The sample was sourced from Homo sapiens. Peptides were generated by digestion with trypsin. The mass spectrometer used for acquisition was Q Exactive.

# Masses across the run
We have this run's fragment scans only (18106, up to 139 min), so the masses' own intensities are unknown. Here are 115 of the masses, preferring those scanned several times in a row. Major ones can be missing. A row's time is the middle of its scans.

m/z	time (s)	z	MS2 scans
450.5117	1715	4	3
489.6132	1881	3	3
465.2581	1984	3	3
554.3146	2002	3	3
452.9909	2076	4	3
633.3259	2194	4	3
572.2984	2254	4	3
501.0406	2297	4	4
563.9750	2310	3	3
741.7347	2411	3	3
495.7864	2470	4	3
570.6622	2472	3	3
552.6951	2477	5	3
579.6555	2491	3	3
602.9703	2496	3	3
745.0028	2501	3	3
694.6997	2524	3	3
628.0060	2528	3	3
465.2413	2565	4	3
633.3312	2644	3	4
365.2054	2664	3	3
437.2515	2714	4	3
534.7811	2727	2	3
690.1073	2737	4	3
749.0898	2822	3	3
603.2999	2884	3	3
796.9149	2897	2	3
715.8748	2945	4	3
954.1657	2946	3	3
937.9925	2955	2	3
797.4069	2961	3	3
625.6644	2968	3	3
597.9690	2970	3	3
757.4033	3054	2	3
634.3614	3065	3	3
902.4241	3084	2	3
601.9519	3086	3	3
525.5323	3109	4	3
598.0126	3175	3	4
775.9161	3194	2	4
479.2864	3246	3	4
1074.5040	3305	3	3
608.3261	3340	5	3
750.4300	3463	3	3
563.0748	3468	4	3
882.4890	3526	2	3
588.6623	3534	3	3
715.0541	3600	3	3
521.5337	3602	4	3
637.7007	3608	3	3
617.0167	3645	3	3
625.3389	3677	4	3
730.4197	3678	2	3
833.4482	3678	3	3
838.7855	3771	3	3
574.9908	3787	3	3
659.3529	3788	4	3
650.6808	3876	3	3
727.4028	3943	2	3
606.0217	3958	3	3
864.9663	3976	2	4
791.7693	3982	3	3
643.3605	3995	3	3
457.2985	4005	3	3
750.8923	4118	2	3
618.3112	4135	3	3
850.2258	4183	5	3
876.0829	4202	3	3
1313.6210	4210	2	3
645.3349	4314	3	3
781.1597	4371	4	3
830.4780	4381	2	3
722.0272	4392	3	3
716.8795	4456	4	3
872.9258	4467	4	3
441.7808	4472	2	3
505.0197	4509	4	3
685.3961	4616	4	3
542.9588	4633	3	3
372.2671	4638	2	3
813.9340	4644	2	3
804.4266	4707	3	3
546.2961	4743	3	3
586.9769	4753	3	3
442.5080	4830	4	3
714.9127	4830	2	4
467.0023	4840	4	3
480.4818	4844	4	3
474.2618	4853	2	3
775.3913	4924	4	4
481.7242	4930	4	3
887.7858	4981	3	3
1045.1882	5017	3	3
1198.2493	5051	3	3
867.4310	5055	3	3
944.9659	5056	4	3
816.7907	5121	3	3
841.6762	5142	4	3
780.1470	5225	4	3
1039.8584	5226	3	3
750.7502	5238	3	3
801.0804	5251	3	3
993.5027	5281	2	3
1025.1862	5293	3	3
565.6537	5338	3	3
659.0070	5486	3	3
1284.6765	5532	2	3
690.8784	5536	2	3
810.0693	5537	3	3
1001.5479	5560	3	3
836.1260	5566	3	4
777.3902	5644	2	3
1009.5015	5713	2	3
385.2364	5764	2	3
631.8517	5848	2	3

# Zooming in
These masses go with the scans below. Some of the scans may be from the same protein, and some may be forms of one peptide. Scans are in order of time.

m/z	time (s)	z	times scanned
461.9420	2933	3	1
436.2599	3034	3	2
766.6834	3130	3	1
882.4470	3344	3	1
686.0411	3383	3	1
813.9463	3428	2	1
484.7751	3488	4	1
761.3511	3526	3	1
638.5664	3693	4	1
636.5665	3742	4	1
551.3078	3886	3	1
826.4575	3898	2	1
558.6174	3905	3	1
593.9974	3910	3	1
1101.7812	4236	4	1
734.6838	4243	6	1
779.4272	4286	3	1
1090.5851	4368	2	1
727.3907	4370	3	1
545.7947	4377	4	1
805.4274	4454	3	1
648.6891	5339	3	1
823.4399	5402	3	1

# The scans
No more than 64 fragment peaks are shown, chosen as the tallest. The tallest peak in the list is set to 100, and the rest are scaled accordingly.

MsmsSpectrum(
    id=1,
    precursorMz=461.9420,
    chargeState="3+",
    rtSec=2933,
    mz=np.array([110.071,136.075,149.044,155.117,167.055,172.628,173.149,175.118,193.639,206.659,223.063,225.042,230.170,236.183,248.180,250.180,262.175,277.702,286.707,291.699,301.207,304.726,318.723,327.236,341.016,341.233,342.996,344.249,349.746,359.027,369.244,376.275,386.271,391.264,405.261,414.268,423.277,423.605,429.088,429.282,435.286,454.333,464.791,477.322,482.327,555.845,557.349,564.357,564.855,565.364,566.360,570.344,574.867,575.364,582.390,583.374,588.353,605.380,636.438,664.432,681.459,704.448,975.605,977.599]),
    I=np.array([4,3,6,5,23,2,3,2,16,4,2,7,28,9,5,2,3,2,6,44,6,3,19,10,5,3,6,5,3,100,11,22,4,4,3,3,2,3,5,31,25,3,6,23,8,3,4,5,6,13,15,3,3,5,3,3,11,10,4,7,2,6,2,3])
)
Peak identities:
| m/z | ion |
|---|---|
| 376.275 | y1 +K(tmt) |
| 477.322 | y2 +T |
| 605.380 | y3 +Q |
| 704.448 | y4 +V |
| 386.271 | b1 +(tmt)-R |
| 193.639 | b1++ |
| 250.180 | b2++ +L |
| 588.353 | y3-NH3 |
| 482.327 | b2-NH3 |
| 582.390 | b3-H3PO4 |
| 291.699 | b3-H3PO4++ |
| 681.459 | b4-H3PO4 |
| 341.233 | b4-H3PO4++ |
| 405.261 | b5-H3PO4++ |
| 429.282 | precursor-H3PO4+++ |
| 230.170 | intact tag |
What it could be:
1) (tmt)-RLT(ph)VQTK(tmt) | 99%
Source protein: Spectrin beta chain, non-erythrocytic 1 (SPTBN1, Q01082)

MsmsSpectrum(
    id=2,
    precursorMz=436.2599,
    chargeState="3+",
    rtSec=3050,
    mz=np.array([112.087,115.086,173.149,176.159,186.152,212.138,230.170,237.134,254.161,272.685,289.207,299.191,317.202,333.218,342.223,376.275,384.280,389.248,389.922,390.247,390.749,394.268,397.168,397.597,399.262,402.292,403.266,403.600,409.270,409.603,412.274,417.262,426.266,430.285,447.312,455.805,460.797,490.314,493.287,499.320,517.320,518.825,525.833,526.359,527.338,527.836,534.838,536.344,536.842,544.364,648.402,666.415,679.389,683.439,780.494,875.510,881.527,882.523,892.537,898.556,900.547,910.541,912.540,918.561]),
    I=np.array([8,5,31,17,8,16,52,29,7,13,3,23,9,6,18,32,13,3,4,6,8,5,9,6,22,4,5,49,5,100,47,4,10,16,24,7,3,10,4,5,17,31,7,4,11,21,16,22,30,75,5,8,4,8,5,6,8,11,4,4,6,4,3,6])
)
Peak identities:
| m/z | ion |
|---|---|
| 376.275 | y1 +K(tmt) |
| 447.312 | y2 +A |
| 544.364 | y3 +P |
| 272.685 | y3++ |
| 399.262 | y5++ +PR |
| 455.805 | y6++ +L |
| 397.168 | b1 +(tmt)-S(ph) |
| 430.285 | y2-NH3 |
| 527.338 | y3-NH3 |
| 683.439 | y4-NH3 |
| 342.223 | y4-NH3++ |
| 780.494 | y5-NH3 |
| 390.749 | y5-NH3++ |
| 412.274 | b2-H3PO4 |
| 333.218 | b4-H3PO4++ |
| 417.262 | b6-H3PO4++ |
| 403.600 | precursor-H3PO4+++ |
| 112.087 | Imm-R-NH3 |
| 230.170 | intact tag |
What it could be:
1) (tmt)-S(ph)LPRPAK(tmt) | 99%
Source protein: Neuron navigator 1 (NAV1, Q8NEY1)

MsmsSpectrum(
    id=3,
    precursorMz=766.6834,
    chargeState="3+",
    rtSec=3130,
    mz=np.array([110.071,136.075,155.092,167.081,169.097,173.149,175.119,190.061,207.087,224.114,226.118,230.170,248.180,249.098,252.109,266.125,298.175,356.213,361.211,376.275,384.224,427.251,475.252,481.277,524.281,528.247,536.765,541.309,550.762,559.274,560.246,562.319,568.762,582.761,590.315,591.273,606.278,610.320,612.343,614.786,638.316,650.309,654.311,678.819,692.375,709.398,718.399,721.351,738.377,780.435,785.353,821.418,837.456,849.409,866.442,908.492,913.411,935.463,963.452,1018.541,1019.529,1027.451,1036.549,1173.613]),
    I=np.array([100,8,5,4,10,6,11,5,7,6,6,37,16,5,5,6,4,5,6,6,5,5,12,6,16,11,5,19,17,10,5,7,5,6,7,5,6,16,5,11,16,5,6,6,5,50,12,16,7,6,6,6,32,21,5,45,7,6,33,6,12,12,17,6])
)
Peak identities:
| m/z | ion |
|---|---|
| 175.119 | y1 +R |
| 361.211 | b1 +(tmt)-M |
| 475.252 | b2 +N |
| 638.316 | b3 +Y |
| 785.353 | b4 +M(ox) |
| 913.411 | b5 +Q |
| 1027.451 | b6 +N |
| 582.761 | b7++ +H |
| 541.309 | y5-H3PO4 |
| 612.343 | y6-H3PO4 |
| 709.398 | y7-H3PO4 |
| 780.435 | y8-H3PO4 |
| 837.456 | y9-H3PO4 |
| 908.492 | y10-H3PO4 |
| 1036.549 | y11-H3PO4 |
| 1173.613 | y12-H3PO4 |
| 721.351 | b4-CH4SO |
| 849.409 | b5-CH4SO |
| 963.452 | b6-CH4SO |
| 610.320 | a3 |
| 169.097 | internal AP |
| 224.114 | internal NH-CO |
| 226.118 | internal GAP |
| 252.109 | internal NH |
| 266.125 | internal HQ |
| 110.071 | Imm-H |
| 136.075 | Imm-Y |
| 230.170 | intact tag |
What it could be:
1) (tmt)-MNYM(ox)QNHQAGAPAPS(ph)LSR | 55%
2) (tmt)-MNYM(ox)QNHQAGAPAPSLS(ph)R | 40%
The site of the modification is ambiguous.
Source protein: Chromodomain-helicase-DNA-binding protein 8 (CHD8, Q9HCK8)

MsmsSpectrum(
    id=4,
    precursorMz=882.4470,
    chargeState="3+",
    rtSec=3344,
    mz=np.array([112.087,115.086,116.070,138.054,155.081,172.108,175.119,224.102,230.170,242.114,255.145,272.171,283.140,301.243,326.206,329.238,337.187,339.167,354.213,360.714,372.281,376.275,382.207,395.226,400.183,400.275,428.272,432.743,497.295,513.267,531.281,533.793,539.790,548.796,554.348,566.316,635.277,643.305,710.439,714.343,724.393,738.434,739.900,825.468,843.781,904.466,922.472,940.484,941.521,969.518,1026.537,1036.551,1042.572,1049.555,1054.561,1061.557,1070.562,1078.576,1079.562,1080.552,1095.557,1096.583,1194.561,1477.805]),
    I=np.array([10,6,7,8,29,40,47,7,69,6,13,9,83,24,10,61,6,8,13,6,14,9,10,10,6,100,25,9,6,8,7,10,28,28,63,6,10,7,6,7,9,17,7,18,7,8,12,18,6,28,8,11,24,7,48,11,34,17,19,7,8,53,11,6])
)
Peak identities:
| m/z | ion |
|---|---|
| 175.119 | y1 +R |
| 428.272 | y3 +PR |
| 1194.561 | y11 |
| 329.238 | b1 +(tmt)-V |
| 400.275 | b2 +A |
| 554.348 | b4 +PG |
| 738.434 | b6 +PS |
| 825.468 | b7 +S |
| 969.518 | b9 +GS |
| 1070.562 | b10 +T |
| 497.295 | y4-H3PO4 |
| 1096.583 | y11-H3PO4 |
| 548.796 | y11-H3PO4++ |
| 301.243 | a1 |
| 372.281 | a2 |
| 710.439 | a6 |
| 941.521 | a9 |
| 1042.572 | a10 |
| 155.081 | internal PG |
| 224.102 | internal GPS-H2O |
| 242.114 | internal GPS |
| 283.140 | internal PGQ |
| 339.167 | internal PGPS |
| 382.207 | internal PGQV |
| 400.183 | internal PGSSA |
| 513.267 | internal PGSSAL |
| 112.087 | Imm-R-NH3 |
| 230.170 | intact tag |
What it could be:
1) (tmt)-VAPGPSSGSTPGQVPGSSALSS(ph)PRR | 75%
2) (tmt)-VAPGPSSGSTPGQVPGSSALS(ph)SPRR | 5%
The site of the modification is ambiguous.
Source protein: Neuron navigator 1 (NAV1, Q8NEY1), if the peptide is right

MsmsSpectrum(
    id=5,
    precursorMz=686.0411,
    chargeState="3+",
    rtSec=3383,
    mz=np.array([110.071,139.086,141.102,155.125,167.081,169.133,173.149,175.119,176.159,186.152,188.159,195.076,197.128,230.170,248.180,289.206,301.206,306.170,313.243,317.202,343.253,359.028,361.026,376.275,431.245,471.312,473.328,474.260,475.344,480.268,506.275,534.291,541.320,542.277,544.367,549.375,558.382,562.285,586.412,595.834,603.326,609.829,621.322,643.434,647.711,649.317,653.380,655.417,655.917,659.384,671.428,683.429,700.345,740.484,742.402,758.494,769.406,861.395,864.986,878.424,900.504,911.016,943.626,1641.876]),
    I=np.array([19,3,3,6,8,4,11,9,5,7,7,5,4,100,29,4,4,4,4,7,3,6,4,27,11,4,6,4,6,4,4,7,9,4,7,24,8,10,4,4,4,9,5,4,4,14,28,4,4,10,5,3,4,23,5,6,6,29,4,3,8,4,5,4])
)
Peak identities:
| m/z | ion |
|---|---|
| 376.275 | y1 +K(tmt) |
| 475.344 | y2 +V |
| 317.202 | b1 +(tmt)-S |
| 431.245 | b2 +N |
| 562.285 | b3 +M |
| 649.317 | b4 +S |
| 861.395 | b6 +PD |
| 609.829 | b7++ +K(tmt) |
| 544.367 | y3-H3PO4 |
| 643.434 | y4-H3PO4 |
| 740.484 | y5-H3PO4 |
| 549.375 | y6-H3PO4++ |
| 655.417 | y8-H3PO4++ |
| 742.402 | b10-H3PO4++ |
| 289.206 | a1 |
| 534.291 | a3 |
| 621.322 | a4 |
| 653.380 | precursor-H3PO4+++ |
| 230.170 | intact tag |
| 655.917 | y8-H3PO4++ iso1 |
What it could be:
1) (tmt)-SNMSPDK(tmt)PVS(ph)VK(tmt) | 99%
Source protein: a variant or close relative of Sodium bicarbonate cotransporter 3 (SLC4A7, Q9Y6M7)

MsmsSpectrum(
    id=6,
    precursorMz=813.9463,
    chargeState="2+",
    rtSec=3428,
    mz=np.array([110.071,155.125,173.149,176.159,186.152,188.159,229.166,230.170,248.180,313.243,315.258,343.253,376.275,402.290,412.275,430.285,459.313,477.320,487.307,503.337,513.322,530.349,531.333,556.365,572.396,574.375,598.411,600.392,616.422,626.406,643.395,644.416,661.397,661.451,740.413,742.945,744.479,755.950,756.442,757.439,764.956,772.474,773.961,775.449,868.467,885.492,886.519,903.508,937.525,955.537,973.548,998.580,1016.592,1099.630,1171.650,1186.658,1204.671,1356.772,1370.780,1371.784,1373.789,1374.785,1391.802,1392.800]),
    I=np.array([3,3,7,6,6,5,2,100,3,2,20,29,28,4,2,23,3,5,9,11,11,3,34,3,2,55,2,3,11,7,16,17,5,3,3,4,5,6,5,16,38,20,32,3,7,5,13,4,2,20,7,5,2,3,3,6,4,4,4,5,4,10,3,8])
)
Peak identities:
| m/z | ion |
|---|---|
| 376.275 | y1 +K(tmt) |
| 477.320 | y2 +T |
| 574.375 | y3 +P |
| 343.253 | b1 +(tmt)-L |
| 430.285 | b2 +S |
| 531.333 | b3 +T |
| 644.416 | b4 +I |
| 772.474 | b5 +Q |
| 886.519 | b6 +N |
| 459.313 | y2-H2O |
| 556.365 | y3-H2O |
| 643.395 | y4-H3PO4 |
| 757.439 | y5-H3PO4 |
| 885.492 | y6-H3PO4 |
| 998.580 | y7-H3PO4 |
| 1099.630 | y8-H3PO4 |
| 1186.658 | y9-H3PO4 |
| 412.275 | b2-H2O |
| 513.322 | b3-H2O |
| 626.406 | b4-H2O |
| 955.537 | b7-H3PO4 |
| 315.258 | a1 |
| 402.290 | a2 |
| 503.337 | a3 |
| 616.422 | a4 |
| 744.479 | a5 |
| 764.956 | precursor-H3PO4++ |
| 230.170 | intact tag |
What it could be:
1) (tmt)-LSTIQNS(ph)PTK(tmt) | 99%
Source protein: Protein SLX4IP (SLX4IP, Q5VYV7)

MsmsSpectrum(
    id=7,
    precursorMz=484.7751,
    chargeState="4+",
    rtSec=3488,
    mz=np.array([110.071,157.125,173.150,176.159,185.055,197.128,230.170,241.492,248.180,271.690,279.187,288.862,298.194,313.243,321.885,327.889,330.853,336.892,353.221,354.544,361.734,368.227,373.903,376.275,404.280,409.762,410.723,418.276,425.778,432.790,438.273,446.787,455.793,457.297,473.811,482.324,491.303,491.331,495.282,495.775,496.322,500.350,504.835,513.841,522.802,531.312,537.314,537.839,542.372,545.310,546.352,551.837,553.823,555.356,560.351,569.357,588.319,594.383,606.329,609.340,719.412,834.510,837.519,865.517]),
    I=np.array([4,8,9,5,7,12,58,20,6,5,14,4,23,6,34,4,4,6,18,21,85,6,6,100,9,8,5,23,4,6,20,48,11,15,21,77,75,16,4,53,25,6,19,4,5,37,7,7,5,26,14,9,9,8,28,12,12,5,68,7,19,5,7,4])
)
Peak identities:
| m/z | ion |
|---|---|
| 376.275 | y1 +K(tmt) |
| 491.303 | y2 +D |
| 606.329 | y3 +D |
| 719.412 | y4 +L |
| 542.372 | b2 +(tmt)-RR |
| 271.690 | b2++ |
| 410.723 | b4++ +PT(ph) |
| 495.775 | b6++ +LG |
| 330.853 | b6+++ |
| 545.310 | b7++ +V |
| 609.340 | b8++ +Q |
| 588.319 | y3-H2O |
| 361.734 | b4-H3PO4++ |
| 418.276 | b5-H3PO4++ |
| 446.787 | b6-H3PO4++ |
| 496.322 | b7-H3PO4++ |
| 560.351 | b8-H3PO4++ |
| 230.170 | intact tag |
What it could be:
1) (tmt)-RRPT(ph)LGVQLDDK(tmt) | 99%
Source protein: THO complex subunit 5 (THOC5, Q13769)

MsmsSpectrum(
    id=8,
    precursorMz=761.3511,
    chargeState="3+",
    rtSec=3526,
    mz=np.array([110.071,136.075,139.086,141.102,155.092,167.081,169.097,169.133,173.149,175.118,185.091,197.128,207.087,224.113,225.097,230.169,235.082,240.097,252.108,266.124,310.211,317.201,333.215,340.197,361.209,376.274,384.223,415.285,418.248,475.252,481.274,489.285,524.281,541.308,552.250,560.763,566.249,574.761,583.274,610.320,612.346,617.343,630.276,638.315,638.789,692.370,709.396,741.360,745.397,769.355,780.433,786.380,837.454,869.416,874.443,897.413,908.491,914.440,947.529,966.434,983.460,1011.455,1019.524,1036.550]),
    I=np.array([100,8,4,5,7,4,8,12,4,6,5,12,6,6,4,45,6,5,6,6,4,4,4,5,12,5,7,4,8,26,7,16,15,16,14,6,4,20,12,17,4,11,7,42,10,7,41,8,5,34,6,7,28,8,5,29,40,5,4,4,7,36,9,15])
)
Peak identities:
| m/z | ion |
|---|---|
| 175.118 | y1 +R |
| 361.209 | b1 +(tmt)-M |
| 475.252 | b2 +N |
| 638.315 | b3 +Y |
| 769.355 | b4 +M |
| 897.413 | b5 +Q |
| 1011.455 | b6 +N |
| 574.761 | b7++ +H |
| 638.789 | b8++ +Q |
| 541.308 | y5-H3PO4 |
| 612.346 | y6-H3PO4 |
| 709.396 | y7-H3PO4 |
| 780.433 | y8-H3PO4 |
| 837.454 | y9-H3PO4 |
| 908.491 | y10-H3PO4 |
| 1036.550 | y11-H3PO4 |
| 566.249 | b7-NH3++ |
| 630.276 | b8-NH3++ |
| 333.215 | a1 |
| 610.320 | a3 |
| 741.360 | a4 |
| 869.416 | a5 |
| 983.460 | a6 |
| 141.102 | internal AP-CO |
| 169.097 | internal AP |
| 224.113 | internal NH-CO |
| 252.108 | internal NH |
| 266.124 | internal HQ |
| 110.071 | Imm-H |
| 136.075 | Imm-Y |
| 230.169 | intact tag |
What it could be:
1) (tmt)-MNYMQNHQAGAPAPS(ph)LSR | 55%
2) (tmt)-MNYMQNHQAGAPAPSLS(ph)R | 45%
The site of the modification is ambiguous.
Source protein: Chromodomain-helicase-DNA-binding protein 8 (CHD8, Q9HCK8)

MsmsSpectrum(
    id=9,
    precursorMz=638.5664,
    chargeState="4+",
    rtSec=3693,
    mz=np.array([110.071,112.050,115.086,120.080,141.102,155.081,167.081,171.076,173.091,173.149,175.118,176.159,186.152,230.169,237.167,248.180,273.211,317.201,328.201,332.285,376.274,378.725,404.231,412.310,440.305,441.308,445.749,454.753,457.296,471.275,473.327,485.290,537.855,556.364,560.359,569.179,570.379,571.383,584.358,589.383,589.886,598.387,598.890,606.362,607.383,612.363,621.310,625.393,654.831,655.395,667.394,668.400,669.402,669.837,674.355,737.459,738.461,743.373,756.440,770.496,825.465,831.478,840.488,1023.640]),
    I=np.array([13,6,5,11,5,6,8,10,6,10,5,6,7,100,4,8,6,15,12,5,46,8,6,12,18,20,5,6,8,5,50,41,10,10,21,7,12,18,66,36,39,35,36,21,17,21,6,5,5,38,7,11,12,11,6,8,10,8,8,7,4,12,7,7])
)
Peak identities:
| m/z | ion |
|---|---|
| 376.274 | y1 +K(tmt) |
| 589.383 | y3 +NV |
| 669.837 | y10++ |
| 584.358 | b4 |
| 655.395 | b5 +A |
| 756.440 | b6 +T |
| 556.364 | a4 |
| 230.169 | intact tag |
What it could be:
1) (tmt)-TVPGATT(ph)TSSAATETM(ox)ENVK(tmt) as its M+1 isotope | 30%
2) (tmt)-TVPGATTT(ph)SSAATETM(ox)ENVK(tmt) as its M+1 isotope | 15%
3) (tmt)-TVPGATTTS(ph)SAATETM(ox)ENVK(tmt) as its M+1 isotope | 15%
4) (tmt)-TVPGATTTSS(ph)AATETM(ox)ENVK(tmt) as its M+1 isotope | 10%
The site of the modification is ambiguous.
Source protein: Transcription initiation factor TFIID subunit 4 (TAF4, O00268), if the peptide is right

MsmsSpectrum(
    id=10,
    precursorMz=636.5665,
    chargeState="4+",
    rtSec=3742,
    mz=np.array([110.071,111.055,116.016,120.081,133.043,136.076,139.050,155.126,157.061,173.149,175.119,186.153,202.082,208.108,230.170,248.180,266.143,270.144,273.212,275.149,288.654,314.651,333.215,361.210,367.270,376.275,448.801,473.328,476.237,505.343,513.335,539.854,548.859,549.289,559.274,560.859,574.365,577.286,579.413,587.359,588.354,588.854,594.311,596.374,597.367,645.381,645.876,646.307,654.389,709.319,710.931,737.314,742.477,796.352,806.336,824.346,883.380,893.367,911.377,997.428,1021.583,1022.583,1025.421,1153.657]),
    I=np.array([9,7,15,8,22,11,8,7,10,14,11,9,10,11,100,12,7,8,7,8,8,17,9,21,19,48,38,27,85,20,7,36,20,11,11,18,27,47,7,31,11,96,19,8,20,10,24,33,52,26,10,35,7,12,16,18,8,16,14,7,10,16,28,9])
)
Peak identities: -
What it could be: none found

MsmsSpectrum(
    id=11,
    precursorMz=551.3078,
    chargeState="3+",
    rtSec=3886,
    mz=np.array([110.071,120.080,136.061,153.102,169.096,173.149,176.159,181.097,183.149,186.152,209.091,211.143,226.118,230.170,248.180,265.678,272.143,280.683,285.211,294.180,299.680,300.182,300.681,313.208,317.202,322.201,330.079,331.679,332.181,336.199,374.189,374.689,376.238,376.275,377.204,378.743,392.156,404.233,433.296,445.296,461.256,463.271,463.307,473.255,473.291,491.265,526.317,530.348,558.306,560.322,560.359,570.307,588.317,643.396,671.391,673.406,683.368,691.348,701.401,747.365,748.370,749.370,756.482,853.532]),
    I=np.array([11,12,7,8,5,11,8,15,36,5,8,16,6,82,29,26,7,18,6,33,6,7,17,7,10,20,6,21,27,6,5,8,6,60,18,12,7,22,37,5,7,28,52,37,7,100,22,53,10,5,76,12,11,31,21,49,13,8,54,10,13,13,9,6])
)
Peak identities:
| m/z | ion |
|---|---|
| 376.275 | y1 +K(tmt) |
| 463.307 | y2 +S |
| 560.359 | y3 +P |
| 280.683 | y3++ |
| 317.202 | b1 +(tmt)-S |
| 404.233 | b2 +S |
| 491.265 | b3 +S |
| 588.317 | b4 +P |
| 701.401 | b5 +I |
| 445.296 | y2-H2O |
| 643.396 | y4-H3PO4 |
| 322.201 | y4-H3PO4++ |
| 756.482 | y5-H3PO4 |
| 378.743 | y5-H3PO4++ |
| 853.532 | y6-H3PO4 |
| 473.255 | b3-H2O |
| 570.307 | b4-H2O |
| 376.238 | a2 |
| 463.271 | a3 |
| 560.322 | a4 |
| 673.406 | a5 |
| 183.149 | internal PI-CO |
| 211.143 | internal PI |
| 392.156 | internal PLT(ph) |
| 230.170 | intact tag |
What it could be:
1) (tmt)-SSSPIPLT(ph)PSK(tmt) | 99%
Source protein: MSL complex subunit 3 (MSL3, Q8N5Y2)

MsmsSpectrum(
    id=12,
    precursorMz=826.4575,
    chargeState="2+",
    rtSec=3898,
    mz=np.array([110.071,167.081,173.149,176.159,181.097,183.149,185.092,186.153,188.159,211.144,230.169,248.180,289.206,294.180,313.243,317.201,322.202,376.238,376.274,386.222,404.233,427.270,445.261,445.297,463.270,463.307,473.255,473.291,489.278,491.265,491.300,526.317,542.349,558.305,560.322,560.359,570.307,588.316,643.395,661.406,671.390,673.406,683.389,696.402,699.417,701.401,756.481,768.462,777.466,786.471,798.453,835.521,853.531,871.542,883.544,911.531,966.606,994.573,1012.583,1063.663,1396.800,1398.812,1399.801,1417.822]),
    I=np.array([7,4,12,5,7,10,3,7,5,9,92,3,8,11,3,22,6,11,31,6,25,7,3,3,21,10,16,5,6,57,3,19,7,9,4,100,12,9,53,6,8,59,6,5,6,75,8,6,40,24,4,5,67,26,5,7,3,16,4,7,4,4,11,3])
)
The same neutral mass as scan 11, at another charge and at about the same time. The peaks in common include scan 11's b1, b2, b3, b4, b5, y1, y2 and y3.
Peak identities:
| m/z | ion |
|---|---|
| 376.274 | y1 +K(tmt) |
| 463.307 | y2 +S |
| 560.359 | y3 +P |
| 317.201 | b1 +(tmt)-S |
| 404.233 | b2 +S |
| 491.265 | b3 +S |
| 588.316 | b4 +P |
| 701.401 | b5 +I |
| 798.453 | b6 +P |
| 911.531 | b7 +L |
| 445.297 | y2-H2O |
| 542.349 | y3-H2O |
| 643.395 | y4-H3PO4 |
| 756.481 | y5-H3PO4 |
| 853.531 | y6-H3PO4 |
| 427.270 | y6-H3PO4++ |
| 966.606 | y7-H3PO4 |
| 1063.663 | y8-H3PO4 |
| 386.222 | b2-H2O |
| 473.255 | b3-H2O |
| 570.307 | b4-H2O |
| 683.389 | b5-H2O |
| 994.573 | b8-H3PO4 |
| 289.206 | a1 |
| 376.238 | a2 |
| 463.270 | a3 |
| 560.322 | a4 |
| 673.406 | a5 |
| 883.544 | a7 |
| 777.466 | precursor-H3PO4++ |
| 167.081 | internal SP-H2O |
| 183.149 | internal PI-CO |
| 185.092 | internal SP |
| 211.144 | internal PI |
| 230.169 | intact tag |
What it could be:
1) (tmt)-SSSPIPLT(ph)PSK(tmt) | 99%
Source protein: MSL complex subunit 3 (MSL3, Q8N5Y2)

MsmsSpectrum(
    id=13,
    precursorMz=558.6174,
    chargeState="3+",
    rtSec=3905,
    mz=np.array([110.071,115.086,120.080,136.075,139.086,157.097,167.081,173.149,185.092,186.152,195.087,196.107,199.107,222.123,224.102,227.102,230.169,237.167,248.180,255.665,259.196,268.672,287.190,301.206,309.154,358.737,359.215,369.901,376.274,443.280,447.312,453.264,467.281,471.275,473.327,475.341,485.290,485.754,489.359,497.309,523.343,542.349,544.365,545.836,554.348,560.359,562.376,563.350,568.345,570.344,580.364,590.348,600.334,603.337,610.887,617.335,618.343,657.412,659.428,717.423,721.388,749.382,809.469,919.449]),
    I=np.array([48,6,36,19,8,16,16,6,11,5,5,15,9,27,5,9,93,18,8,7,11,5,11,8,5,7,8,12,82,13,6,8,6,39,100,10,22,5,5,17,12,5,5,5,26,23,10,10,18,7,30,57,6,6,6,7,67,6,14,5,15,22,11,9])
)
Peak identities:
| m/z | ion |
|---|---|
| 376.274 | y1 +K(tmt) |
| 473.327 | y2 +P |
| 237.167 | y2++ |
| 560.359 | y3 +S |
| 657.412 | y4 +P |
| 287.190 | b1 +(tmt)-G |
| 471.275 | b3 +PS |
| 618.343 | b4 +F |
| 749.382 | b5 +M |
| 542.349 | y3-H2O |
| 453.264 | b3-H2O |
| 600.334 | b4-H2O |
| 919.449 | b7-H3PO4 |
| 259.196 | a1 |
| 443.280 | a3 |
| 590.348 | a4 |
| 721.388 | a5 |
| 157.097 | internal PS-CO |
| 167.081 | internal PS-H2O |
| 185.092 | internal PS |
| 120.080 | Imm-F |
| 230.169 | intact tag |
What it could be:
1) (tmt)-GPSFMTS(ph)PSPK(tmt) | 75%
2) (tmt)-GPSFMT(ph)SPSPK(tmt) | 25%
The site of the modification is ambiguous.
Source protein: Claspin (CLSPN, Q9HAW4)

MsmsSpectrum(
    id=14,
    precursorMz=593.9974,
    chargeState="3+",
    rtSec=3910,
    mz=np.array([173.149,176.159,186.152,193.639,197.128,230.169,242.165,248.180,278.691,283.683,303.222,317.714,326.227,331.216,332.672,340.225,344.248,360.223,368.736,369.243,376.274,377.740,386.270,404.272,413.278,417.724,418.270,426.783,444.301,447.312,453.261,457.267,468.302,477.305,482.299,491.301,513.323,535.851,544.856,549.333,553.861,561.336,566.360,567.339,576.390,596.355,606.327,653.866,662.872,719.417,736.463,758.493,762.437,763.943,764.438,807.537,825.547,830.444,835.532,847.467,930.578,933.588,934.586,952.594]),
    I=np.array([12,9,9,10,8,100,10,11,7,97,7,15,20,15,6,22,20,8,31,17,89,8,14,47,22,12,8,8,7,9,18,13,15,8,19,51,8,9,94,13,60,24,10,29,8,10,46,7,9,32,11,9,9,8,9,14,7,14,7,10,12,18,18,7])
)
Compared with scan 7, this peptide measures about 156.10 Da lighter. The peaks in common include scan 7's y1, y2, y3 and y4. Shifted by that mass, divided by the ion's charge: scan 7's b2 to 386.270 (b1 here), b2++ to 193.639 (b1++ here), b4++ to 332.672 (b3++ here), b6++ to 417.724 (b5++ here).
Peak identities:
| m/z | ion |
|---|---|
| 376.274 | y1 +K(tmt) |
| 491.301 | y2 +D |
| 606.327 | y3 +D |
| 719.417 | y4 +L |
| 847.467 | y5 +Q |
| 386.270 | b1 +(tmt)-R |
| 193.639 | b1++ |
| 242.165 | b2++ +P |
| 332.672 | b3++ +T(ph) |
| 417.724 | b5++ +LG |
| 830.444 | y5-NH3 |
| 566.360 | b3-H3PO4 |
| 283.683 | b3-H3PO4++ |
| 340.225 | b4-H3PO4++ |
| 736.463 | b5-H3PO4 |
| 368.736 | b5-H3PO4++ |
| 835.532 | b6-H3PO4 |
| 418.270 | b6-H3PO4++ |
| 482.299 | b7-H3PO4++ |
| 596.355 | b9-H3PO4++ |
| 653.866 | b10-H3PO4++ |
| 561.336 | precursor-H3PO4+++ |
| 230.169 | intact tag |
What it could be:
1) (tmt)-RPT(ph)LGVQLDDK(tmt) | 99%
Source protein: THO complex subunit 5 (THOC5, Q13769)

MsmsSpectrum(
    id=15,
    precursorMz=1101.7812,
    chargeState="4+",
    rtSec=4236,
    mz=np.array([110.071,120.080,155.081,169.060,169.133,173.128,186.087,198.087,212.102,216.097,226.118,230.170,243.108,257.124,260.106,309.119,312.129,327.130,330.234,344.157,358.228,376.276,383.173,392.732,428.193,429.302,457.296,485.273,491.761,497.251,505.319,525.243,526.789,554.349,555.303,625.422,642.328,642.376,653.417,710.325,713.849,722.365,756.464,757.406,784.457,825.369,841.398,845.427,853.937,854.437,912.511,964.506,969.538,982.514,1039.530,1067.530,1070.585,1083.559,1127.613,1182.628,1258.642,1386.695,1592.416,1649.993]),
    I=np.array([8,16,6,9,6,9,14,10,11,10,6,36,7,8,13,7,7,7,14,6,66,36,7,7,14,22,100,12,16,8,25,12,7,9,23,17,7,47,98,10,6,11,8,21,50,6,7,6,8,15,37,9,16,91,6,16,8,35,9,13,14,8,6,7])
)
Peak identities:
| m/z | ion |
|---|---|
| 376.276 | y1 +K(tmt) |
| 505.319 | y2 +E |
| 642.376 | y3 +H |
| 757.406 | y4 +D |
| 982.514 | y6 +PQ |
| 491.761 | y6++ |
| 1083.559 | y7 +T |
| 1182.628 | y8 +V |
| 853.937 | y13++ |
| 358.228 | b1 +(tmt)-Q |
| 457.296 | b2 +V |
| 554.349 | b3 +P |
| 653.417 | b4 +V |
| 784.457 | b5 +M |
| 912.511 | b6 +Q |
| 969.538 | b7 +G |
| 1070.585 | b8 +T |
| 1127.613 | b9 +G |
| 1258.642 | b10 +M |
| 1386.695 | b11 +Q |
| 964.506 | y6-H2O |
| 845.427 | y13-NH3++ |
| 1067.530 | y18-H3PO4++ |
| 330.234 | a1 |
| 429.302 | a2 |
| 625.422 | a4 |
| 756.464 | a5 |
| 155.081 | internal PG |
| 186.087 | internal QG |
| 198.087 | internal SQ-H2O |
| 212.102 | internal PGG |
| 216.097 | internal SQ |
| 226.118 | internal QP |
| 243.108 | internal QN |
| 257.124 | internal QGA |
| 260.106 | internal MQ |
| 344.157 | internal QGTG |
| 525.243 | internal PGQNQ |
| 110.071 | Imm-H |
| 120.080 | Imm-F |
| 230.170 | intact tag |
| 854.437 | y13++ iso1 |
What it could be:
1) (tmt)-QVPVMQGTGMQGASIQGGSQPGGFS(ph)PGQNQVTPQDHEK(tmt) as its M+1 isotope | 90%
Source protein: Cleavage stimulation factor subunit 2 (CSTF2, P33240)

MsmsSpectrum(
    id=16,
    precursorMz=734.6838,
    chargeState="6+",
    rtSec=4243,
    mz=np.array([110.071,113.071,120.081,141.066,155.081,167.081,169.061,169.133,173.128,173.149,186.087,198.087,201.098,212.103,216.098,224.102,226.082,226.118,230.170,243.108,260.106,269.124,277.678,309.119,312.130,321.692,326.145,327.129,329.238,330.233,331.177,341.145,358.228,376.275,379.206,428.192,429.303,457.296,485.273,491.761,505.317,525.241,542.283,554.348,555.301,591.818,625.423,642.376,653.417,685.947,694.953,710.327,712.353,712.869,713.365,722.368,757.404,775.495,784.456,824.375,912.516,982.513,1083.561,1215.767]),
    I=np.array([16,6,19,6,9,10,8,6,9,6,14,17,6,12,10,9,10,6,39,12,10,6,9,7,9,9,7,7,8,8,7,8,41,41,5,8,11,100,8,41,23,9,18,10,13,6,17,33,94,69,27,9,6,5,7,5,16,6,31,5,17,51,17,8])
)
Peak identities:
| m/z | ion |
|---|---|
| 376.275 | y1 +K(tmt) |
| 505.317 | y2 +E |
| 642.376 | y3 +H |
| 321.692 | y3++ |
| 757.404 | y4 +D |
| 379.206 | y4++ |
| 982.513 | y6 +PQ |
| 491.761 | y6++ |
| 1083.561 | y7 +T |
| 542.283 | y7++ |
| 591.818 | y8++ +V |
| 712.869 | y10++ +NQ |
| 358.228 | b1 +(tmt)-Q |
| 457.296 | b2 +V |
| 554.348 | b3 +P |
| 653.417 | b4 +V |
| 784.456 | b5 +M |
| 912.516 | b6 +Q |
| 330.233 | a1 |
| 429.303 | a2 |
| 625.423 | a4 |
| 155.081 | internal PG |
| 186.087 | internal QG |
| 198.087 | internal SQ-H2O |
| 212.103 | internal PGG |
| 216.098 | internal SQ |
| 226.118 | internal QP |
| 243.108 | internal QN |
| 260.106 | internal MQ |
| 341.145 | internal PQD |
| 525.241 | internal PGQNQ |
| 110.071 | Imm-H |
| 120.081 | Imm-F |
| 230.170 | intact tag |
| 713.365 | y10++ iso1 |
What it could be:
1) (tmt)-QVPVMQGT(ph)GMQGASIQGGSQPGGFSPGQNQVTPQDHEK(tmt) | 70%
2) (tmt)-QVPVMQGTGMQGASIQGGSQPGGFS(ph)PGQNQVTPQDHEK(tmt) | 10%
The site of the modification is ambiguous.
Source protein: Cleavage stimulation factor subunit 2 (CSTF2, P33240), if the peptide is right

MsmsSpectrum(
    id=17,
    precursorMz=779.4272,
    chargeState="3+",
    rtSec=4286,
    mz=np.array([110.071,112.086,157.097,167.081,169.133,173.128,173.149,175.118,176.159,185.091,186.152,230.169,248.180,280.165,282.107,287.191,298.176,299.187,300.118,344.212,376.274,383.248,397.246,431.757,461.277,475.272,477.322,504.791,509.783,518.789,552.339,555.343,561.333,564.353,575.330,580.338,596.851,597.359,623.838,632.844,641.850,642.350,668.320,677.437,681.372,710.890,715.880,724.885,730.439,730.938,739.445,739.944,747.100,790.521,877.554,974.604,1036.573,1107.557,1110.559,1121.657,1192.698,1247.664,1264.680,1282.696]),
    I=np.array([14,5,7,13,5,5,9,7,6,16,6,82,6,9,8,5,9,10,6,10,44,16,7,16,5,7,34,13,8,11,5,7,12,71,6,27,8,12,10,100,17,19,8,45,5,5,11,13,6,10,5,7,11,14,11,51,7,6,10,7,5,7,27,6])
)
Peak identities:
| m/z | ion |
|---|---|
| 376.274 | y1 +K(tmt) |
| 477.322 | y2 +T |
| 564.353 | y3 +S |
| 677.437 | y4 +L |
| 790.521 | y5 +L |
| 877.554 | y6 +S |
| 974.604 | y7 +P |
| 287.191 | b1 +(tmt)-G |
| 344.212 | b2 +G |
| 597.359 | b4 +PR |
| 299.187 | b4++ |
| 397.246 | b6++ +PV |
| 580.338 | b4-NH3 |
| 431.757 | b7-H3PO4++ |
| 475.272 | b8-H3PO4++ |
| 1036.573 | b9-H3PO4 |
| 518.789 | b9-H3PO4++ |
| 575.330 | b10-H3PO4++ |
| 1264.680 | b11-H3PO4 |
| 632.844 | b11-H3PO4++ |
| 681.372 | b12-H3PO4++ |
| 724.885 | b13-H3PO4++ |
| 157.097 | internal PS-CO |
| 167.081 | internal PS-H2O |
| 185.091 | internal PS |
| 280.165 | internal PSL-H2O |
| 282.107 | internal DPS-H2O |
| 298.176 | internal PSL |
| 300.118 | internal DPS |
| 112.086 | Imm-R-NH3 |
| 230.169 | intact tag |
What it could be:
1) (tmt)-GGPRPVS(ph)SSIDPSLLSTK(tmt) | 95%
Source protein: Neuron navigator 1 (NAV1, Q8NEY1)

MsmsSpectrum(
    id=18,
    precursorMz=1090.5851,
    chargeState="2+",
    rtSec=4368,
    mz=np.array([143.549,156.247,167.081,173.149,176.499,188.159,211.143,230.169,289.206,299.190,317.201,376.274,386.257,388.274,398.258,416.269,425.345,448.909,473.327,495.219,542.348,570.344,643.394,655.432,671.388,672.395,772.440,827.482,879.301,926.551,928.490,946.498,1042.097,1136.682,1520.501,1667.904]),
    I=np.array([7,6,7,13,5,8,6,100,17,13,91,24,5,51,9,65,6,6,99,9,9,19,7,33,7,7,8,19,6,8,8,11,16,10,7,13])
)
Peak identities:
| m/z | ion |
|---|---|
| 376.274 | y1 +K(tmt) |
| 473.327 | y2 +P |
| 317.201 | b1 +(tmt)-S |
| 416.269 | b2 +V |
| 570.344 | b4 +PG |
| 671.388 | b5 +T |
| 772.440 | b6 +T |
| 946.498 | b8 +SS |
| 542.348 | y3-H3PO4 |
| 655.432 | y4-H3PO4 |
| 827.482 | y6-H3PO4 |
| 926.551 | y7-H3PO4 |
| 1136.682 | y9-H3PO4 |
| 398.258 | b2-H2O |
| 928.490 | b8-H2O |
| 289.206 | a1 |
| 388.274 | a2 |
| 643.394 | a5 |
| 211.143 | internal PL |
| 230.169 | intact tag |
What it could be:
1) (tmt)-SVPGTTSSPLVGDIS(ph)PK(tmt) | 99%
Source protein: Sex comb on midleg-like protein 2 (SCML2, Q9UQR0)

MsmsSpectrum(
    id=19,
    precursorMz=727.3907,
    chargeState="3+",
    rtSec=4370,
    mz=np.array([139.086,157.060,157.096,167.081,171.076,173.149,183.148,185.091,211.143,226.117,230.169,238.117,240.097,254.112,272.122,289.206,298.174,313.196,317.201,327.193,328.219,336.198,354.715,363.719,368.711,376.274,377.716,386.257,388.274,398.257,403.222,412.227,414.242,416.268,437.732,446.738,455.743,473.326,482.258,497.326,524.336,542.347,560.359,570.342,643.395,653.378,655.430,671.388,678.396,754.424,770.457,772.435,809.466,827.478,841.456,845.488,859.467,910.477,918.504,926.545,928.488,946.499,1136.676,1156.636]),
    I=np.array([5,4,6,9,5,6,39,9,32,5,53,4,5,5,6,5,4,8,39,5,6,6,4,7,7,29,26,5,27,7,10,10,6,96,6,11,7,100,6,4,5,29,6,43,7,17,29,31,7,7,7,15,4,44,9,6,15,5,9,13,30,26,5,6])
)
Same neutral mass as scan 18, at another charge and at about the same time. Recurring here: scan 18's b1, b2, b4, b5, b6, b8, y1 and y2.
Peak identities:
| m/z | ion |
|---|---|
| 376.274 | y1 +K(tmt) |
| 473.326 | y2 +P |
| 317.201 | b1 +(tmt)-S |
| 416.268 | b2 +V |
| 570.342 | b4 +PG |
| 671.388 | b5 +T |
| 772.435 | b6 +T |
| 859.467 | b7 +S |
| 946.499 | b8 +S |
| 1156.636 | b10 +PL |
| 542.347 | y3-H3PO4 |
| 655.430 | y4-H3PO4 |
| 328.219 | y4-H3PO4++ |
| 770.457 | y5-H3PO4 |
| 827.478 | y6-H3PO4 |
| 414.242 | y6-H3PO4++ |
| 926.545 | y7-H3PO4 |
| 1136.676 | y9-H3PO4 |
| 398.257 | b2-H2O |
| 653.378 | b5-H2O |
| 754.424 | b6-H2O |
| 841.456 | b7-H2O |
| 928.488 | b8-H2O |
| 289.206 | a1 |
| 388.274 | a2 |
| 643.395 | a5 |
| 918.504 | a8 |
| 157.096 | internal VG |
| 167.081 | internal SP-H2O |
| 183.148 | internal PL-CO |
| 185.091 | internal SP |
| 211.143 | internal PL |
| 254.112 | internal SSP-H2O |
| 272.122 | internal SSP |
| 298.174 | internal SPL |
| 482.258 | internal PLVGD |
| 230.169 | intact tag |
What it could be:
1) (tmt)-SVPGTTSSPLVGDIS(ph)PK(tmt) | 99%
Source protein: Sex comb on midleg-like protein 2 (SCML2, Q9UQR0)

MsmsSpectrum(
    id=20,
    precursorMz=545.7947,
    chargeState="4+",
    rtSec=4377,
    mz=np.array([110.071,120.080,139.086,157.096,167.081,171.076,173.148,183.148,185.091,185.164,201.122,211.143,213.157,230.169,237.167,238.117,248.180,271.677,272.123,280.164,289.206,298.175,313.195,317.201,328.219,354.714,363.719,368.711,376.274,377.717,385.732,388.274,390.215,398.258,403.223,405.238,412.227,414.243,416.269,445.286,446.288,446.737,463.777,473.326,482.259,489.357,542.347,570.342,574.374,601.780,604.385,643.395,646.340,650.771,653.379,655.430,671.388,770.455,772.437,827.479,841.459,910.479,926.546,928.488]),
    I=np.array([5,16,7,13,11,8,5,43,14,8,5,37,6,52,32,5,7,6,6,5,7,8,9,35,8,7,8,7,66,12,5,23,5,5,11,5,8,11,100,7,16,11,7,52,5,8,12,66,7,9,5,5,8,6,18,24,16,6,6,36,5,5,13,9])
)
The same neutral mass as scan 19, at another charge and at about the same time. Shared peaks include that scan's b1, b2, b4, b5, b6, y1 and y2.
Peak identities:
| m/z | ion |
|---|---|
| 376.274 | y1 +K(tmt) |
| 473.326 | y2 +P |
| 237.167 | y2++ |
| 317.201 | b1 +(tmt)-S |
| 416.269 | b2 +V |
| 570.342 | b4 +PG |
| 671.388 | b5 +T |
| 772.437 | b6 +T |
| 542.347 | y3-H3PO4 |
| 271.677 | y3-H3PO4++ |
| 655.430 | y4-H3PO4 |
| 328.219 | y4-H3PO4++ |
| 770.455 | y5-H3PO4 |
| 385.732 | y5-H3PO4++ |
| 827.479 | y6-H3PO4 |
| 414.243 | y6-H3PO4++ |
| 926.546 | y7-H3PO4 |
| 463.777 | y7-H3PO4++ |
| 398.258 | b2-H2O |
| 653.379 | b5-H2O |
| 841.459 | b7-H2O |
| 928.488 | b8-H2O |
| 289.206 | a1 |
| 388.274 | a2 |
| 643.395 | a5 |
| 157.096 | internal VG |
| 167.081 | internal SP-H2O |
| 183.148 | internal PL-CO |
| 185.091 | internal SP |
| 185.164 | internal LV-CO |
| 211.143 | internal PL |
| 213.157 | internal LV |
| 272.123 | internal SSP |
| 280.164 | internal SPL-H2O |
| 298.175 | internal SPL |
| 482.259 | internal PLVGD |
| 230.169 | intact tag |
What it could be:
1) (tmt)-SVPGTTSSPLVGDIS(ph)PK(tmt) | 99%
Source protein: Sex comb on midleg-like protein 2 (SCML2, Q9UQR0)

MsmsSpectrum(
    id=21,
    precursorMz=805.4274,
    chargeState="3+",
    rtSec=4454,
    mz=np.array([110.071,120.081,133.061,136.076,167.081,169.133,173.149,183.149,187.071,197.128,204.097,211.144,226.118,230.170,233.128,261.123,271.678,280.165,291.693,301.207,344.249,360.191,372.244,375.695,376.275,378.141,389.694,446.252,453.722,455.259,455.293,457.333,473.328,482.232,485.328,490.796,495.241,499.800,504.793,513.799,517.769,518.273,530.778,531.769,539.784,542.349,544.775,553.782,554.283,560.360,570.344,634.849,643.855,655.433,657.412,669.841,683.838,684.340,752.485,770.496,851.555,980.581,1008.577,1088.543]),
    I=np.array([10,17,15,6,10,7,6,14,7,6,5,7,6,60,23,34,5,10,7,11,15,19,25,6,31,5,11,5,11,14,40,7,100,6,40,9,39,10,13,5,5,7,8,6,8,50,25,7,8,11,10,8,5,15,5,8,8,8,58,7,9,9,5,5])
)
Peak identities:
| m/z | ion |
|---|---|
| 376.275 | y1 +K(tmt) |
| 473.328 | y2 +P |
| 389.694 | b4++ |
| 453.722 | b5++ +Q |
| 553.782 | b7++ +TV |
| 683.838 | b9++ +PY |
| 542.349 | y3-H3PO4 |
| 271.678 | y3-H3PO4++ |
| 655.433 | y4-H3PO4 |
| 752.485 | y5-H3PO4 |
| 851.555 | y6-H3PO4 |
| 455.293 | b2-H3PO4 |
| 455.259 | b6-H3PO4++ |
| 495.241 | b6-H2O++ |
| 1008.577 | b7-H3PO4 |
| 1088.543 | b7-H2O |
| 504.793 | b7-H3PO4++ |
| 544.775 | b7-H2O++ |
| 634.849 | b9-H3PO4++ |
| 169.133 | internal VP-CO |
| 183.149 | internal PL-CO |
| 197.128 | internal VP |
| 211.144 | internal PL |
| 226.118 | internal PQ |
| 233.128 | internal PY-CO |
| 261.123 | internal PY |
| 360.191 | internal VPY |
| 378.141 | internal PLS(ph) |
| 136.076 | Imm-Y |
| 230.170 | intact tag |
| 554.283 | b7++ iso1 |
| 684.340 | b9++ iso1 |
What it could be:
1) (tmt)-RS(ph)PQQTVPYVVPLS(ph)PK(tmt) | 99%
Source protein: Sex comb on midleg-like protein 2 (SCML2, Q9UQR0)

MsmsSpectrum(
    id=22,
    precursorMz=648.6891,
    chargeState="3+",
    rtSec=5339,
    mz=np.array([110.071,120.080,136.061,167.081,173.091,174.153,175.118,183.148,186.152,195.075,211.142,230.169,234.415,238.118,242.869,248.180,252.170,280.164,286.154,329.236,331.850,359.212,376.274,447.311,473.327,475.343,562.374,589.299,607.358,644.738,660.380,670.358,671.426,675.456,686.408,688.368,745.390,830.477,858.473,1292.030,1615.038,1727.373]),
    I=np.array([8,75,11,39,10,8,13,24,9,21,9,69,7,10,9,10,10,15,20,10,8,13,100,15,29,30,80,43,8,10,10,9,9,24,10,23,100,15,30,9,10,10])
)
Peak identities:
| m/z | ion |
|---|---|
| 376.274 | y1 +K(tmt) |
| 475.343 | y2 +V |
| 562.374 | y3 +S |
| 675.456 | y4 +L |
| 359.212 | b1 +(tmt)-E |
| 589.299 | b3 +ET |
| 688.368 | b4 +V |
| 745.390 | b5 +G |
| 858.473 | b6 +I |
| 670.358 | b4-H2O |
| 830.477 | a6 |
| 183.148 | internal PL-CO |
| 211.142 | internal PL |
| 120.080 | Imm-F |
| 230.169 | intact tag |
What it could be:
1) (tmt)-EETVGIFS(ph)PLSVK(tmt) | 99%
Source protein: E3 ubiquitin-protein ligase SHPRH (SHPRH, Q149N8)

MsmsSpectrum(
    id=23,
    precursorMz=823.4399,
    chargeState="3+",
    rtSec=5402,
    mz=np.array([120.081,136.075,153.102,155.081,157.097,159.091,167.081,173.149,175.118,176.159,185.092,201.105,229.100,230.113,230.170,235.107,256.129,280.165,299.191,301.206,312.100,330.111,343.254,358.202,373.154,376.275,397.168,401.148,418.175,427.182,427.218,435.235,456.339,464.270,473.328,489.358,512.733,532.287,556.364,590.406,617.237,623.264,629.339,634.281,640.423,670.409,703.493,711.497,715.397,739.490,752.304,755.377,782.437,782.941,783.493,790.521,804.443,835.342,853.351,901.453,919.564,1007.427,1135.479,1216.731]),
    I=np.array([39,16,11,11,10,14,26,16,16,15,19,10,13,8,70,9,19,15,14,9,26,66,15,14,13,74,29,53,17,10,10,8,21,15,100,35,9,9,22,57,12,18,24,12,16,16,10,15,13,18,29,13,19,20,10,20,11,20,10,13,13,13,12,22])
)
Peak identities:
| m/z | ion |
|---|---|
| 376.275 | y1 +K(tmt) |
| 489.358 | y2 +L |
| 590.406 | y3 +T |
| 703.493 | y4 +L |
| 790.521 | y5 +S |
| 919.564 | y6 +E |
| 1216.731 | y9 +PSL |
| 397.168 | b1 +(tmt)-S(ph) |
| 623.264 | b3 +PE |
| 752.304 | b4 +E |
| 853.351 | b5 +T |
| 755.377 | b5-H3PO4 |
| 835.342 | b5-H2O |
| 1007.427 | b7-H2O |
| 1135.479 | b8-H2O |
| 427.218 | internal PSLE |
| 230.170 | intact tag |
What it could be:
1) (tmt)-S(ph)PEETATQVPSLESLTLK(tmt) | 99%
Source protein: Chromodomain-helicase-DNA-binding protein 8 (CHD8, Q9HCK8)

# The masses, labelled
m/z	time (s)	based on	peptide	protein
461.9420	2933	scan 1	(tmt)-RLT(ph)VQTK(tmt)	SPTBN1
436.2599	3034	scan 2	(tmt)-S(ph)LPRPAK(tmt)	NAV1
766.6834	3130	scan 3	(tmt)-MNYM(ox)QNHQAGAPAPS(ph)LSR (site uncertain)	CHD8
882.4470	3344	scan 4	(tmt)-VAPGPSSGSTPGQVPGSSALSS(ph)PRR (uncertain)	NAV1, if the peptide is right
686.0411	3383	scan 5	(tmt)-SNMSPDK(tmt)PVS(ph)VK(tmt)	a variant or close relative of SLC4A7
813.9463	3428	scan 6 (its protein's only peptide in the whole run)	(tmt)-LSTIQNS(ph)PTK(tmt)	SLX4IP (rests on one peptide)
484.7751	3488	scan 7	(tmt)-RRPT(ph)LGVQLDDK(tmt)	THOC5
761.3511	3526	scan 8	(tmt)-MNYMQNHQAGAPAPS(ph)LSR (site uncertain)	CHD8
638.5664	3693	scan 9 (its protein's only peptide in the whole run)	(tmt)-TVPGATT(ph)TSSAATETM(ox)ENVK(tmt) as its M+1 isotope (only a guess)	TAF4, if the peptide is right (rests on one peptide)
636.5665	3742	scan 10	unlabelled	-
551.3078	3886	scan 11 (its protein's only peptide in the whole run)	(tmt)-SSSPIPLT(ph)PSK(tmt)	MSL3 (rests on one peptide)
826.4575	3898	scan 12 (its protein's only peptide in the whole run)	(tmt)-SSSPIPLT(ph)PSK(tmt)	MSL3 (rests on one peptide)
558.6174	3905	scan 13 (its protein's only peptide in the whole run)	(tmt)-GPSFMTS(ph)PSPK(tmt) (site uncertain)	CLSPN (rests on one peptide)
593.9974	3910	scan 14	(tmt)-RPT(ph)LGVQLDDK(tmt)	THOC5
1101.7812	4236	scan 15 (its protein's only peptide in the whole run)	(tmt)-QVPVMQGTGMQGASIQGGSQPGGFS(ph)PGQNQVTPQDHEK(tmt) as its M+1 isotope	CSTF2 (rests on one peptide)
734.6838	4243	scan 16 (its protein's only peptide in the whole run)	(tmt)-QVPVMQGT(ph)GMQGASIQGGSQPGGFSPGQNQVTPQDHEK(tmt) (uncertain)	CSTF2, if the peptide is right (rests on one peptide)
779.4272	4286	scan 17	(tmt)-GGPRPVS(ph)SSIDPSLLSTK(tmt)	NAV1
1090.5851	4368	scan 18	(tmt)-SVPGTTSSPLVGDIS(ph)PK(tmt)	SCML2
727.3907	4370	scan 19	(tmt)-SVPGTTSSPLVGDIS(ph)PK(tmt)	SCML2
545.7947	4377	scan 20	(tmt)-SVPGTTSSPLVGDIS(ph)PK(tmt)	SCML2
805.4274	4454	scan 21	(tmt)-RS(ph)PQQTVPYVVPLS(ph)PK(tmt)	SCML2
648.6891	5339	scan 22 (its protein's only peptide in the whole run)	(tmt)-EETVGIFS(ph)PLSVK(tmt)	SHPRH (rests on one peptide)
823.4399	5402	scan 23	(tmt)-S(ph)PEETATQVPSLESLTLK(tmt)	CHD8

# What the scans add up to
- Scans 2 and 17: 2 peptides of Neuron navigator 1 (NAV1, Q8NEY1). These scans cover residues 672-678 and 689-706 of its 1877 residues. Scan 4 may belong here too.
- Scans 3, 8 and 23: 2 peptides of Chromodomain-helicase-DNA-binding protein 8 (CHD8, Q9HCK8). These scans cover residues 1962-1979 and 2008-2025 of its 2581 residues.
- Scans 7 and 14: 2 peptides of THO complex subunit 5 (THOC5, Q13769). These scans cover residues 325-336 of its 683 residues.
- Scans 18, 19, 20 and 21: 2 peptides of Sex comb on midleg-like protein 2 (SCML2, Q9UQR0). These scans cover residues 498-513 and 576-592 of its 700 residues.